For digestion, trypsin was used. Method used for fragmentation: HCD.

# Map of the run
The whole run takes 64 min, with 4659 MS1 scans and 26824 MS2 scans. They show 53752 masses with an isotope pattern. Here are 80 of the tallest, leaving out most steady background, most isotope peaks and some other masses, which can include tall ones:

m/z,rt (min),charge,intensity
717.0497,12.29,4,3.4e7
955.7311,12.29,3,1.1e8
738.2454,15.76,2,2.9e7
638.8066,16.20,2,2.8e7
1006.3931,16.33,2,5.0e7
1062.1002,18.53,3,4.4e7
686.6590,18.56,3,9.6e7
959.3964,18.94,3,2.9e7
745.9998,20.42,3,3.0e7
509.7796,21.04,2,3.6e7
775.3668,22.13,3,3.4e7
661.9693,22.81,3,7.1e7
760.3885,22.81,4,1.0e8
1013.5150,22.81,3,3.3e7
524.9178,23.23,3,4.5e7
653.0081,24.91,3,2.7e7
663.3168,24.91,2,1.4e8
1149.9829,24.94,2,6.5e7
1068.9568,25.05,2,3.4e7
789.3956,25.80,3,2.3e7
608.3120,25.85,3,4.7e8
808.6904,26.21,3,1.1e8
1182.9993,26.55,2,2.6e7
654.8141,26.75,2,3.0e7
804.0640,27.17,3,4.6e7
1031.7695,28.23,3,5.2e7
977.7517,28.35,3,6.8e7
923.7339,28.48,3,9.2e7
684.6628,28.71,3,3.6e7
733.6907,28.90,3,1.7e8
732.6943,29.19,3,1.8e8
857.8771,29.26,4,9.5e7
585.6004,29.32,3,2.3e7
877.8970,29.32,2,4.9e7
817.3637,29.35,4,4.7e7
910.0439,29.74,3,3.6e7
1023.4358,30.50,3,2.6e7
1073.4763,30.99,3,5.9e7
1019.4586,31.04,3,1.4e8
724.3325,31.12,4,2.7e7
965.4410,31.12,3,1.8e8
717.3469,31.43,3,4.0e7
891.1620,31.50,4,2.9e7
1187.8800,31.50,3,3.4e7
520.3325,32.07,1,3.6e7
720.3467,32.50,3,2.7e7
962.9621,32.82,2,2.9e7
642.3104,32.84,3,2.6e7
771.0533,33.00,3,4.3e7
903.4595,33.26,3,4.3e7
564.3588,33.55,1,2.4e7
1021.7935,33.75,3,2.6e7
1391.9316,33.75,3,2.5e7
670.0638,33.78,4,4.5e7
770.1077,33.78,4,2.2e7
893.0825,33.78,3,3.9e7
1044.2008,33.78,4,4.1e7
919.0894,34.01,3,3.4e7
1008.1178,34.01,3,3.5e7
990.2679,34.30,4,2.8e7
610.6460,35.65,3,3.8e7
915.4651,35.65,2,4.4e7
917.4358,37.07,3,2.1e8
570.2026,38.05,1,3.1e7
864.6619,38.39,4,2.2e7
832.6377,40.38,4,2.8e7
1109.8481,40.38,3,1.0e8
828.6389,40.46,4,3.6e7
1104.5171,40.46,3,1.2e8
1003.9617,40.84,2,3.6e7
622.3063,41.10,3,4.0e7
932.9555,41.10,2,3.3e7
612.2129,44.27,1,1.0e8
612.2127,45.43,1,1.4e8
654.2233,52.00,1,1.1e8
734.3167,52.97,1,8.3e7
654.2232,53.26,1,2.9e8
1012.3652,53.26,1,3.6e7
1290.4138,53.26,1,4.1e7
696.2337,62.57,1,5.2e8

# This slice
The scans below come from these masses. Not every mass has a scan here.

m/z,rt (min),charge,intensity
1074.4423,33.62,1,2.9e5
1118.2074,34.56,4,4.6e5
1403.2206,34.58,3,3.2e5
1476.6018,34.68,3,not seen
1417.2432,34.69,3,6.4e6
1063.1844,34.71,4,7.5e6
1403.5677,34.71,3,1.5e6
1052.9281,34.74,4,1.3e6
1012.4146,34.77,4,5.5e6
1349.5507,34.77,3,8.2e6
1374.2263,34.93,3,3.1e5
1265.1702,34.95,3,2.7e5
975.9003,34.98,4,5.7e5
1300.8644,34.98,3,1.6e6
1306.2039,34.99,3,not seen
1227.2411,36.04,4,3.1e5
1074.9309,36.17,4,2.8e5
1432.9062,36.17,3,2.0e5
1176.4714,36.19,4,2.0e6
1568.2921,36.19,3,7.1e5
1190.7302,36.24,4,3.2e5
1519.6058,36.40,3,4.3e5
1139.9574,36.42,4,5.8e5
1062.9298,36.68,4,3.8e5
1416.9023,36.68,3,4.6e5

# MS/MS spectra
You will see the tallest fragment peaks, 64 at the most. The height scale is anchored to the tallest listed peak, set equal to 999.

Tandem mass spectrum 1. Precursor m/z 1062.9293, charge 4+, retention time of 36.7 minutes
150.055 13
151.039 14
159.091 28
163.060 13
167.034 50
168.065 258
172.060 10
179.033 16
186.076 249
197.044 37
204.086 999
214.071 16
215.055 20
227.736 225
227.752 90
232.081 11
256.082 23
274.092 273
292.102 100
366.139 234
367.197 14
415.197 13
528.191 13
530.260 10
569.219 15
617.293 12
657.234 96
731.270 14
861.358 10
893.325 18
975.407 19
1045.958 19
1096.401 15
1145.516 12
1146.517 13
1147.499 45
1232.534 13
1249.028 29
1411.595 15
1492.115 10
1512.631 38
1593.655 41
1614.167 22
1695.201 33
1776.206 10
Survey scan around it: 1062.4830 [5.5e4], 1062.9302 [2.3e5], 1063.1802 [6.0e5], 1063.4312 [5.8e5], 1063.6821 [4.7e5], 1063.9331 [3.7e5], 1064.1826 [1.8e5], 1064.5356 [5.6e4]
Rank 1: LDWLGN[Glycan:HexNAc6Hex4NeuAc1]C[Carbamidomethyl]SGLNDESYGYK (0.90)
Fragment annotation:
- HexNAc oxonium, 204.086
- NeuAc-H2O oxonium, 274.092
- HexNAc-2H2O oxonium, 168.065
- HexNAc-H2O oxonium, 186.076
- HexHexNAc oxonium, 366.139
- NeuAc oxonium, 292.102
- HexHexNAcNeuAc oxonium, 657.234
- Y1^2, 1147.499
- Y2^2, 1249.028
- immonium W, 159.091
- Y0^2, 1045.958
- y8, 975.407
- y3, 367.197
- Hex2HexNAc oxonium, 528.191
- y11, 1232.534
- b3, 415.197
- y10 isotope, 1146.517
- y10, 1145.516
- y5, 617.293
- y7, 861.358
- Y5^2, 1492.115
- y4, 530.260

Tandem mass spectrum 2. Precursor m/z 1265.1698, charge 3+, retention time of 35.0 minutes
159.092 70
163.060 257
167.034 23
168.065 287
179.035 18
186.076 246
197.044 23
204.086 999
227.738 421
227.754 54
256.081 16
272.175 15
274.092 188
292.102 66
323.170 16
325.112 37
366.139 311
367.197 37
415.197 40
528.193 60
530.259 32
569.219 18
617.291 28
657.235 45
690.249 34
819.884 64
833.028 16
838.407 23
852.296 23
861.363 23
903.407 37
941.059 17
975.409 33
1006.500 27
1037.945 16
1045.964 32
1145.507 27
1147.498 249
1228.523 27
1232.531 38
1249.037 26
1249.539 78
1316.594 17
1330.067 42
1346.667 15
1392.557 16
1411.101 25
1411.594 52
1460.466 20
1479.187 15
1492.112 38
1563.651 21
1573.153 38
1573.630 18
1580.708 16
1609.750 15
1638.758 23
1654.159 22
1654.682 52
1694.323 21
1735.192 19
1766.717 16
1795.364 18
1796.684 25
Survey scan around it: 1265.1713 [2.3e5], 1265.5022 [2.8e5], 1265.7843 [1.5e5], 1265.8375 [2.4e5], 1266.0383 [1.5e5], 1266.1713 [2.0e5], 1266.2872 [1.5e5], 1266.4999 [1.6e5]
Rank 1: LDWLGNC[Carbamidomethyl]SGLNDESYGYK plus an N-glycan near 1703 Da; its composition is open (0.90)
Fragment annotation:
- HexNAc oxonium, 204.086
- HexHexNAc oxonium, 366.139
- HexNAc-2H2O oxonium, 168.065
- Y1^2, 1147.498
- HexNAc-H2O oxonium, 186.076
- immonium W, 159.092
- Hex2HexNAc oxonium, 528.193
- Y4^2 isotope, 1411.594
- Y3^2, 1330.067
- b3, 415.197
- y11, 1232.531
- Y5^2, 1492.112
- y3, 367.197
- y8, 975.409
- Y0^2, 1045.964
- y4, 530.259
- y5, 617.291
- y10, 1145.507
- Y2^2, 1249.037
- Y4^2, 1411.101
- y7, 861.363
- y14, 1563.651
- Y4^3, 941.059
- y12, 1392.557
- Y2^3, 833.028

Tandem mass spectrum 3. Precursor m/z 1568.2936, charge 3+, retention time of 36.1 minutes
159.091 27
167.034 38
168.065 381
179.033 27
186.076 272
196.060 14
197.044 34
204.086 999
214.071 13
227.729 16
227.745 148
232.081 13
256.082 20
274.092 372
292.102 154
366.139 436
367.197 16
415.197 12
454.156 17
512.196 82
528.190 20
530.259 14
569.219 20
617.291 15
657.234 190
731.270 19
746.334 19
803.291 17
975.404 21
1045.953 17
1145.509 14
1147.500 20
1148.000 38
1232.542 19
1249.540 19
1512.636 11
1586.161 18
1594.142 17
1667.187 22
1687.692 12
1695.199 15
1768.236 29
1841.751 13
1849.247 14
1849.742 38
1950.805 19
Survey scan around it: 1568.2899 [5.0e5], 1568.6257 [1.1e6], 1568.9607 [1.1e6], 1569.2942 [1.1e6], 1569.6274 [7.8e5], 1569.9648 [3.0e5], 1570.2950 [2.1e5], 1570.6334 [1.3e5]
Rank 1: LDWLGNC[Carbamidomethyl]SGLNDESYGYK carrying about 2612 Da of N-glycan of unsettled composition (0.90)
Fragment annotation:
- HexNAc oxonium, 204.086
- HexHexNAc oxonium, 366.139
- HexNAc-2H2O oxonium, 168.065
- NeuAc-H2O oxonium, 274.092
- HexNAc-H2O oxonium, 186.076
- HexHexNAcNeuAc oxonium, 657.234
- NeuAc oxonium, 292.102
- HexHexNAcFuc oxonium, 512.196
- Y1^2 isotope, 1148.000
- immonium W, 159.091
- y8, 975.404
- Y1^2, 1147.500
- Hex2HexNAc oxonium, 528.190
- y11, 1232.542
- y6, 746.334
- Y0^2, 1045.953
- y3, 367.197
- y5, 617.291
- y10, 1145.509
- y4, 530.259
- b3, 415.197

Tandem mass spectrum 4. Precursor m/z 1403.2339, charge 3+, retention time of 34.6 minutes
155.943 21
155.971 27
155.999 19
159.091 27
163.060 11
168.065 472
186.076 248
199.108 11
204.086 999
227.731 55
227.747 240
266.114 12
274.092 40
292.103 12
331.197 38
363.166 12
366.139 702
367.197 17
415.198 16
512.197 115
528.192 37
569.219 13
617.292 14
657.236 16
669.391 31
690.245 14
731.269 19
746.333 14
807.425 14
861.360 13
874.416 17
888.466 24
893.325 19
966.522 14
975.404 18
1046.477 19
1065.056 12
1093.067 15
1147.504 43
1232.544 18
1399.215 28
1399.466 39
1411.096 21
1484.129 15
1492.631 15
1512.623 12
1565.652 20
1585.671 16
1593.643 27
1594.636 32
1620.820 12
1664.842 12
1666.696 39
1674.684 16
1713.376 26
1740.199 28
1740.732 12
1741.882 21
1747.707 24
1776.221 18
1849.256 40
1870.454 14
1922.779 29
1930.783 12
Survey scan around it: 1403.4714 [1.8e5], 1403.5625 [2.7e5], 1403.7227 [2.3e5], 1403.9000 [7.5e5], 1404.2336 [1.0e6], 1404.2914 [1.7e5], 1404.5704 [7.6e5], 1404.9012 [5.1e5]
Rank 1: LDWLGNC[Carbamidomethyl]SGLNDESYGYK, glycosylated (about 2117 Da of glycan, composition uncertain) (0.90)
Fragment annotation:
- HexNAc oxonium, 204.086
- HexHexNAc oxonium, 366.139
- HexNAc-2H2O oxonium, 168.065
- HexNAc-H2O oxonium, 186.076
- Y1^2, 1147.504
- NeuAc-H2O oxonium, 274.092
- Hex2HexNAc oxonium, 528.192
- immonium W, 159.091
- Y4^2, 1411.096
- y8, 975.404
- y11, 1232.544
- y3, 367.197
- HexHexNAcNeuAc oxonium, 657.236
- b3, 415.198
- y5, 617.292
- y6, 746.333
- y7, 861.360
- NeuAc oxonium, 292.103

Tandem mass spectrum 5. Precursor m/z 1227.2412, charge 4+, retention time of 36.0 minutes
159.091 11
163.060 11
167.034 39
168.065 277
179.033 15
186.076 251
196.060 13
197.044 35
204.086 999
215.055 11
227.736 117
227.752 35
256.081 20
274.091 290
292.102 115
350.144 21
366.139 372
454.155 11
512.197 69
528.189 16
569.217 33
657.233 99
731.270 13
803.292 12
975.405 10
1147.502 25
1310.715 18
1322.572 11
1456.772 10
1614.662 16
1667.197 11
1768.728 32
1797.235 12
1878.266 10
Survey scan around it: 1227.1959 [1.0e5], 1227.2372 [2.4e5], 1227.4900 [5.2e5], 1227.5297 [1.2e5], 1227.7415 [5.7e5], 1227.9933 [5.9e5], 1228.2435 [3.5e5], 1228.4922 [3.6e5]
Rank 1: none found

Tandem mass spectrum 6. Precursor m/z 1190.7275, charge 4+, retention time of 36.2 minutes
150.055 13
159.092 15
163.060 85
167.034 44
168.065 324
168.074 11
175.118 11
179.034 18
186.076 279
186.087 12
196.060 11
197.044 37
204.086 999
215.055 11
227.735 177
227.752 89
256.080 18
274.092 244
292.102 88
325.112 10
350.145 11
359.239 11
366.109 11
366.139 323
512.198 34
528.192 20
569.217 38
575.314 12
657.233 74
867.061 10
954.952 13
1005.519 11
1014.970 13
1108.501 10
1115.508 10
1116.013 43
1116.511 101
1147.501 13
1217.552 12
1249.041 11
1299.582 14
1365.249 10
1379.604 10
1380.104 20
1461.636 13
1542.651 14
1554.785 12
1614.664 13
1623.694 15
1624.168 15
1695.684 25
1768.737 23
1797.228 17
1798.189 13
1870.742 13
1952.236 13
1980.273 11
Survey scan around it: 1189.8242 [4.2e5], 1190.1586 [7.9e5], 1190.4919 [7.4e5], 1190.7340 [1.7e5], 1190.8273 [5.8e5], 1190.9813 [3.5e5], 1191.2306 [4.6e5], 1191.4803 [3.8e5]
Rank 1: unidentified

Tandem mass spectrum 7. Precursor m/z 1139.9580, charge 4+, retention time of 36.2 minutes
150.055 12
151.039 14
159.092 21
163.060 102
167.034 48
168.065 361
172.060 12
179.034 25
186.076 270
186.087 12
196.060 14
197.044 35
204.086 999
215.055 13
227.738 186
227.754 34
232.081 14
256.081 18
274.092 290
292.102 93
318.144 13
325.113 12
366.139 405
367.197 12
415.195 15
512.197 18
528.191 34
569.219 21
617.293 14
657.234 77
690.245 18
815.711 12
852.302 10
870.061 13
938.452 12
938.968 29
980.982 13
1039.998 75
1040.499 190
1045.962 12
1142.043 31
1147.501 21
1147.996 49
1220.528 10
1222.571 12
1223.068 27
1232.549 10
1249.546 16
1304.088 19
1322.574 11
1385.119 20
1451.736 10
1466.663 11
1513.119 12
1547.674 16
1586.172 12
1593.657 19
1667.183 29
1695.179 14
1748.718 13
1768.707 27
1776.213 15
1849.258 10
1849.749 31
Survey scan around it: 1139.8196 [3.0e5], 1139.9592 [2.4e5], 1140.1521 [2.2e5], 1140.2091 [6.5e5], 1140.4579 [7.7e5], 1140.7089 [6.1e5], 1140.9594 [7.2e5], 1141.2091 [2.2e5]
Rank 1: LDWLGN[Glycan:HexNAc6Hex5Fuc1NeuAc1]C[Carbamidomethyl]SGLNDESYGYK (0.90)
Fragment annotation:
- HexNAc oxonium, 204.086
- HexHexNAc oxonium, 366.139
- HexNAc-2H2O oxonium, 168.065
- NeuAc-H2O oxonium, 274.092
- HexNAc-H2O oxonium, 186.076
- NeuAc oxonium, 292.102
- HexHexNAcNeuAc oxonium, 657.234
- Y1^2 isotope, 1147.996
- Hex2HexNAc oxonium, 528.191
- Y1^2, 1147.501
- immonium W, 159.092
- HexHexNAcFuc oxonium, 512.197
- b3, 415.195
- y5, 617.293
- Y0^2, 1045.962
- y3, 367.197
- y11, 1232.549
- Y1+Fuc^2, 1220.528

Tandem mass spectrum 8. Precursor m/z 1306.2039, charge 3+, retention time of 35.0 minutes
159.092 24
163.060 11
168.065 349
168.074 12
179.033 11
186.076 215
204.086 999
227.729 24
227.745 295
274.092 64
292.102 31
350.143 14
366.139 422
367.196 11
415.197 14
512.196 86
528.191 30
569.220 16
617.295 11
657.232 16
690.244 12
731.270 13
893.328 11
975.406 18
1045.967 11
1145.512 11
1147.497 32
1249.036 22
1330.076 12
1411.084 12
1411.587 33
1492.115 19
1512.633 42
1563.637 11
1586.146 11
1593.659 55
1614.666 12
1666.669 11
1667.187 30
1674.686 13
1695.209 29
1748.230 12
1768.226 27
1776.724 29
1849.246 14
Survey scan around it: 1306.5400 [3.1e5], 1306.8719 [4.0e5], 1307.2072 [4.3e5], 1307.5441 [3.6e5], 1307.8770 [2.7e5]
Rank 1: LDWLGNC[Carbamidomethyl]SGLNDESYGYK plus an N-glycan near 1826 Da; its composition is open (0.90)
Fragment annotation:
- HexNAc oxonium, 204.086
- HexHexNAc oxonium, 366.139
- HexNAc-2H2O oxonium, 168.065
- HexNAc-H2O oxonium, 186.076
- Y4^2 isotope, 1411.587
- Y1^2, 1147.497
- Hex2HexNAc oxonium, 528.191
- immonium W, 159.092
- Y2^2, 1249.036
- Y5^2, 1492.115
- y8, 975.406
- b3, 415.197
- Y4^2, 1411.084
- Y3^2, 1330.076
- y3, 367.196
- Y0^2, 1045.967
- y5, 617.295
- y10, 1145.512
- y14, 1563.637

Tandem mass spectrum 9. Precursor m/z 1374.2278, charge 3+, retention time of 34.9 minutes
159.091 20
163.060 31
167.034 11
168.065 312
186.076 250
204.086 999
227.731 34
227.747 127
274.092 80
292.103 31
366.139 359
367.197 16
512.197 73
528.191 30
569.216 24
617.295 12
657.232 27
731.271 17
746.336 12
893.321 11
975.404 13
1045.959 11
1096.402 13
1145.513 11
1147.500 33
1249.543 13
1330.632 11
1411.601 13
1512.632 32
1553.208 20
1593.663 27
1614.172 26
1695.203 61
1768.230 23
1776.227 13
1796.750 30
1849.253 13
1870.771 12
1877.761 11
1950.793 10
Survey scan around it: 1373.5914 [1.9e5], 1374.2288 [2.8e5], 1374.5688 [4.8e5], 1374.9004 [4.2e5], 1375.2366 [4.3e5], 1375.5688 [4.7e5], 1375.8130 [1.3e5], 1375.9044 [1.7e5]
Rank 1: LDWLGNC[Carbamidomethyl]SGLNDESYGYK, glycosylated (about 2029 Da of glycan, composition uncertain), taking the precursor as the M+1 isotope peak (0.90)
Fragment annotation:
- HexNAc oxonium, 204.086
- HexHexNAc oxonium, 366.139
- HexNAc-2H2O oxonium, 168.065
- HexNAc-H2O oxonium, 186.076
- Y1^2, 1147.500
- Hex2HexNAc oxonium, 528.191
- immonium W, 159.091
- y3, 367.197
- y8, 975.404
- y5, 617.295
- y6, 746.336
- y10, 1145.513
- Y0^2, 1045.959

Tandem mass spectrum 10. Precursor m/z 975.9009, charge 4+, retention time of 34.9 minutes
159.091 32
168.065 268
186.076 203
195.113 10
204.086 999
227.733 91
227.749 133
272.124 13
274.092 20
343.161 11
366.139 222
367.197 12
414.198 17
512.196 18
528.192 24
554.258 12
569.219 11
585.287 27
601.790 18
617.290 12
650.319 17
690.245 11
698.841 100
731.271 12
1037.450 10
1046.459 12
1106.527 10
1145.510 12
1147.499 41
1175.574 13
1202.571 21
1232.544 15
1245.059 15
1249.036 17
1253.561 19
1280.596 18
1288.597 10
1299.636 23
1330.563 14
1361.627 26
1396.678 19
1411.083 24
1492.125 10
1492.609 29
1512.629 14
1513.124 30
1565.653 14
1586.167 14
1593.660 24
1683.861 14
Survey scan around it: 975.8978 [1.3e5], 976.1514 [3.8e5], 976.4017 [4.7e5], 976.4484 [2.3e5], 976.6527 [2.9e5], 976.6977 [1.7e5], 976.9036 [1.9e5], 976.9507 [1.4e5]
Rank 1: LDWLGN[Glycan:HexNAc5Hex4Fuc1]C[Carbamidomethyl]SGLNDESYGYK (0.90)
Fragment annotation:
- HexNAc oxonium, 204.086
- HexNAc-2H2O oxonium, 168.065
- HexHexNAc oxonium, 366.139
- HexNAc-H2O oxonium, 186.076
- Y1^2, 1147.499
- immonium W, 159.091
- Y4^2, 1411.083
- Hex2HexNAc oxonium, 528.192
- HexHexNAcFuc oxonium, 512.196
- Y2^2, 1249.036
- y11, 1232.544
- y3, 367.197
- y10, 1145.510
- y5, 617.290
- int(LND), 343.161
- Y5^2, 1492.125

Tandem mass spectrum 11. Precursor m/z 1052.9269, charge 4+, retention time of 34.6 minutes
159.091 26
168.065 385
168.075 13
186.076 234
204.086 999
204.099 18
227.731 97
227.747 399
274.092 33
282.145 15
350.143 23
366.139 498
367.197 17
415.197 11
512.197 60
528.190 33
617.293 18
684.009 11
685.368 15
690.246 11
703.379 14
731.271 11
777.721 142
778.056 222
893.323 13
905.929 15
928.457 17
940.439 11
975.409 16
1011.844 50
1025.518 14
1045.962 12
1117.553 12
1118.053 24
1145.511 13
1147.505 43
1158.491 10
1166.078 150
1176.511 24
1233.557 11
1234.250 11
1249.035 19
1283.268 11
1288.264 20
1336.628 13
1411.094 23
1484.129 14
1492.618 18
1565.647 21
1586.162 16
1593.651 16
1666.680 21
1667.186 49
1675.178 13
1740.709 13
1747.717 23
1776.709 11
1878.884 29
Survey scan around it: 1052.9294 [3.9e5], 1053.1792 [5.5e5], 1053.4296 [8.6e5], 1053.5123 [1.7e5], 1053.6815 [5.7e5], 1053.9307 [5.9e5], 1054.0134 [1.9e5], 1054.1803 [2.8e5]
Rank 1: LDWLGNC[Carbamidomethyl]SGLNDESYGYK plus an N-glycan near 2118 Da; its composition is open (0.90)
Fragment annotation:
- HexNAc oxonium, 204.086
- HexHexNAc oxonium, 366.139
- HexNAc-2H2O oxonium, 168.065
- HexNAc-H2O oxonium, 186.076
- HexHexNAcFuc oxonium, 512.197
- Y1^2, 1147.505
- Hex2HexNAc oxonium, 528.190
- immonium W, 159.091
- Y4^2, 1411.094
- Y2^2, 1249.035
- y5, 617.293
- y3, 367.197
- y8, 975.409
- y10, 1145.511
- Y0^2, 1045.962
- b3, 415.197

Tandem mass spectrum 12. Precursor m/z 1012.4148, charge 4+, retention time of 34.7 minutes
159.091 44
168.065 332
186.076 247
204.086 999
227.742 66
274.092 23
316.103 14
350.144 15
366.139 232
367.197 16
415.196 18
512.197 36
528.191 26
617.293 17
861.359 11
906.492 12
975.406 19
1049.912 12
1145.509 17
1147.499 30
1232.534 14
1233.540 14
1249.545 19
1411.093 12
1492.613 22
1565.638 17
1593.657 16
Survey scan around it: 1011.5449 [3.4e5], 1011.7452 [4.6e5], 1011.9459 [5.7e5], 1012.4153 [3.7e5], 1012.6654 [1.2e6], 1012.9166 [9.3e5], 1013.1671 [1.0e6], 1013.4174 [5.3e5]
Rank 1: LDWLGNC[Carbamidomethyl]SGLNDESYGYK, glycosylated (about 1956 Da of glycan, composition uncertain) (0.90)
Fragment annotation:
- HexNAc oxonium, 204.086
- HexNAc-2H2O oxonium, 168.065
- HexNAc-H2O oxonium, 186.076
- HexHexNAc oxonium, 366.139
- immonium W, 159.091
- HexHexNAcFuc oxonium, 512.197
- Y1^2, 1147.499
- Hex2HexNAc oxonium, 528.191
- y8, 975.406
- b3, 415.196
- y5, 617.293
- y10, 1145.509
- y3, 367.197
- y11 isotope, 1233.540
- y11, 1232.534
- Y4^2, 1411.093
- y7, 861.359

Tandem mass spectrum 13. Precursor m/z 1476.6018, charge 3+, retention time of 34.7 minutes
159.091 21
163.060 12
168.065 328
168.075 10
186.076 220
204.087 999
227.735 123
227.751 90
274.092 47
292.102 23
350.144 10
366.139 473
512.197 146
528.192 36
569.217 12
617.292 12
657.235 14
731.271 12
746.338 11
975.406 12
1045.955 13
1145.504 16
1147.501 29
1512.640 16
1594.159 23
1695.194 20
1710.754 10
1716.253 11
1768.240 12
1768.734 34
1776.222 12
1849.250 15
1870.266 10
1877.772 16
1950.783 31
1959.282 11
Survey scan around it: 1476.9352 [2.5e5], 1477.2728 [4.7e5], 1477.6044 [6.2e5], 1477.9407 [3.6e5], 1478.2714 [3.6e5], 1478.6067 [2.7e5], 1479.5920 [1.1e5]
Rank 1: LDWLGNC[Carbamidomethyl]SGLNDESYGYK plus an N-glycan near 2337 Da; its composition is open (0.90)
Fragment annotation:
- HexNAc oxonium, 204.087
- HexHexNAc oxonium, 366.139
- HexNAc-2H2O oxonium, 168.065
- HexNAc-H2O oxonium, 186.076
- HexHexNAcFuc oxonium, 512.197
- Hex2HexNAc oxonium, 528.192
- Y1^2, 1147.501
- immonium W, 159.091
- y10, 1145.504
- Y0^2, 1045.955
- y8, 975.406
- y5, 617.292
- y6, 746.338

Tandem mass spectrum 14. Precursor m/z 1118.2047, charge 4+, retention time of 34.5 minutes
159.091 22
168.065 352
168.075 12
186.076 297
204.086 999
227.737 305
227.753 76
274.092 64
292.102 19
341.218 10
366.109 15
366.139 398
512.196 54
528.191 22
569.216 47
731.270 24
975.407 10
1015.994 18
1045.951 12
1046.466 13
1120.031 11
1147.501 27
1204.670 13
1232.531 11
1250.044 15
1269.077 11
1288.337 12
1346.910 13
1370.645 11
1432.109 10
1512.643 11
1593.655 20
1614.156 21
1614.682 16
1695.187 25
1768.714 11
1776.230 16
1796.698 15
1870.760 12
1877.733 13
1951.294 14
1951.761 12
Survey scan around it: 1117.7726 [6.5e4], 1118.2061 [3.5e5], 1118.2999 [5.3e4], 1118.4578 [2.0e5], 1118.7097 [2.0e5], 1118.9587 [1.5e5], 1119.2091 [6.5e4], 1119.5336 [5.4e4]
Rank 1: no peptide assigned

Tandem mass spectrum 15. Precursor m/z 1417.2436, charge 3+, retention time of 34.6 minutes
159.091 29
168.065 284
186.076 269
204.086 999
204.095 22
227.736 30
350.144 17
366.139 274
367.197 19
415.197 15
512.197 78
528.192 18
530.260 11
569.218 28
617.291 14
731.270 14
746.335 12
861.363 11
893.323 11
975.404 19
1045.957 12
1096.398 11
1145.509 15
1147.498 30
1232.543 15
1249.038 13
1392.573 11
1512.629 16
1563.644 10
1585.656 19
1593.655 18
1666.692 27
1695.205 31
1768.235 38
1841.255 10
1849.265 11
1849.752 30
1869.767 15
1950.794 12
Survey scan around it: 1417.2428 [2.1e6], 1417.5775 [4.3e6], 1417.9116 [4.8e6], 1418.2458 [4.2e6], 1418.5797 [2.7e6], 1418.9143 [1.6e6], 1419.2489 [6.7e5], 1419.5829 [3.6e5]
Rank 1: LDWLGNC[Carbamidomethyl]SGLNDESYGYK with an N-glycan of about 2159 Da, composition not settled (0.90)
Fragment annotation:
- HexNAc oxonium, 204.086
- HexNAc-2H2O oxonium, 168.065
- HexHexNAc oxonium, 366.139
- HexNAc-H2O oxonium, 186.076
- HexHexNAcFuc oxonium, 512.197
- Y1^2, 1147.498
- immonium W, 159.091
- y8, 975.404
- y3, 367.197
- Hex2HexNAc oxonium, 528.192
- b3, 415.197
- y11, 1232.543
- y10, 1145.509
- y5, 617.291
- Y2^2, 1249.038
- y6, 746.335
- Y0^2, 1045.957
- y7, 861.363
- y4, 530.260
- y12, 1392.573
- y14, 1563.644

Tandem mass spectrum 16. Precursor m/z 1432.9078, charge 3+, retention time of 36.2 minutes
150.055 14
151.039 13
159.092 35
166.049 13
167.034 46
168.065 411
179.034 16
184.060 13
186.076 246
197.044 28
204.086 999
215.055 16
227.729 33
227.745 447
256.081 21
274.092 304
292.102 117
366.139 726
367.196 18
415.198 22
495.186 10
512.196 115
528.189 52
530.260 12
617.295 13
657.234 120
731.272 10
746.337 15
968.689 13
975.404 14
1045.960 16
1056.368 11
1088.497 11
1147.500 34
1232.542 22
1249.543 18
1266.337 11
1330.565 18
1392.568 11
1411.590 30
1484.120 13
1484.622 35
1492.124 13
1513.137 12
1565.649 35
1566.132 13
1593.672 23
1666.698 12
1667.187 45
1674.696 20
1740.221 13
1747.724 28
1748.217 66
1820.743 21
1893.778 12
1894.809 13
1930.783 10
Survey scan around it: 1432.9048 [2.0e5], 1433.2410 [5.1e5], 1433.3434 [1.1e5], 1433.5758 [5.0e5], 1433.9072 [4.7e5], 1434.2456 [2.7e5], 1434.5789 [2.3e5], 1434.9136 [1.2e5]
Rank 1: LDWLGNC[Carbamidomethyl]SGLNDESYGYK plus an N-glycan near 2206 Da; its composition is open (0.90)
Fragment annotation:
- HexNAc oxonium, 204.086
- HexHexNAc oxonium, 366.139
- HexNAc-2H2O oxonium, 168.065
- NeuAc-H2O oxonium, 274.092
- HexNAc-H2O oxonium, 186.076
- HexHexNAcNeuAc oxonium, 657.234
- NeuAc oxonium, 292.102
- HexHexNAcFuc oxonium, 512.196
- Hex2HexNAc oxonium, 528.189
- immonium W, 159.092
- Y1^2, 1147.500
- b3, 415.198
- y11, 1232.542
- y3, 367.196
- Y0^2, 1045.960
- y6, 746.337
- y8, 975.404
- y5, 617.295
- Y5^2, 1492.124
- y4, 530.260
- y9, 1088.497
- y12, 1392.568

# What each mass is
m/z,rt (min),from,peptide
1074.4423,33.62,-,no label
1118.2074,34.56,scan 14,no label
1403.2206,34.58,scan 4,LDWLGNC[Carbamidomethyl]SGLNDESYGYK plus an N-glycan near 2117 Da; its composition is open
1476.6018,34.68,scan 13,LDWLGNC[Carbamidomethyl]SGLNDESYGYK plus an N-glycan near 2337 Da; its composition is open
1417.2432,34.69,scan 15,"LDWLGNC[Carbamidomethyl]SGLNDESYGYK with an N-glycan of about 2159 Da, composition not settled"
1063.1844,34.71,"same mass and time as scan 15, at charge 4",LDWLGNC[Carbamidomethyl]SGLNDESYGYK plus an N-glycan near 2159 Da; its composition is open
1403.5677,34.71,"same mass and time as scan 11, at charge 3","LDWLGNC[Carbamidomethyl]SGLNDESYGYK, glycosylated (about 2118 Da of glycan, composition uncertain)"
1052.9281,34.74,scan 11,LDWLGNC[Carbamidomethyl]SGLNDESYGYK carrying about 2118 Da of N-glycan of unsettled composition
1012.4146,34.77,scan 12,"LDWLGNC[Carbamidomethyl]SGLNDESYGYK with an N-glycan of about 1956 Da, composition not settled"
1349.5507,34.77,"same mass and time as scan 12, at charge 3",LDWLGNC[Carbamidomethyl]SGLNDESYGYK plus an N-glycan near 1956 Da; its composition is open
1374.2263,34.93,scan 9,"LDWLGNC[Carbamidomethyl]SGLNDESYGYK with an N-glycan of about 2029 Da, composition not settled, taking the precursor as the M+1 isotope peak"
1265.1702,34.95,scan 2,"LDWLGNC[Carbamidomethyl]SGLNDESYGYK, glycosylated (about 1703 Da of glycan, composition uncertain)"
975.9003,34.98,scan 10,LDWLGN[Glycan:HexNAc5Hex4Fuc1]C[Carbamidomethyl]SGLNDESYGYK
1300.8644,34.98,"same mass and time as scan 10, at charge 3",LDWLGN[Glycan:HexNAc5Hex4Fuc1]C[Carbamidomethyl]SGLNDESYGYK
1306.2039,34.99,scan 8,LDWLGNC[Carbamidomethyl]SGLNDESYGYK plus an N-glycan near 1826 Da; its composition is open
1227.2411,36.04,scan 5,no label
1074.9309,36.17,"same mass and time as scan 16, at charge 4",LDWLGNC[Carbamidomethyl]SGLNDESYGYK plus an N-glycan near 2206 Da; its composition is open
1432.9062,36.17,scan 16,"LDWLGNC[Carbamidomethyl]SGLNDESYGYK with an N-glycan of about 2206 Da, composition not settled"
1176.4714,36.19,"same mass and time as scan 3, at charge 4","LDWLGNC[Carbamidomethyl]SGLNDESYGYK, glycosylated (about 2612 Da of glycan, composition uncertain)"
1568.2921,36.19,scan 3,"LDWLGNC[Carbamidomethyl]SGLNDESYGYK with an N-glycan of about 2612 Da, composition not settled"
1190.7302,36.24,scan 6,no label
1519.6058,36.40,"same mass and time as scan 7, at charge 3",LDWLGN[Glycan:HexNAc6Hex5Fuc1NeuAc1]C[Carbamidomethyl]SGLNDESYGYK
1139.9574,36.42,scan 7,LDWLGN[Glycan:HexNAc6Hex5Fuc1NeuAc1]C[Carbamidomethyl]SGLNDESYGYK
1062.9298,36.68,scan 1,LDWLGN[Glycan:HexNAc6Hex4NeuAc1]C[Carbamidomethyl]SGLNDESYGYK
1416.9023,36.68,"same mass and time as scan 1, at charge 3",LDWLGN[Glycan:HexNAc6Hex4NeuAc1]C[Carbamidomethyl]SGLNDESYGYK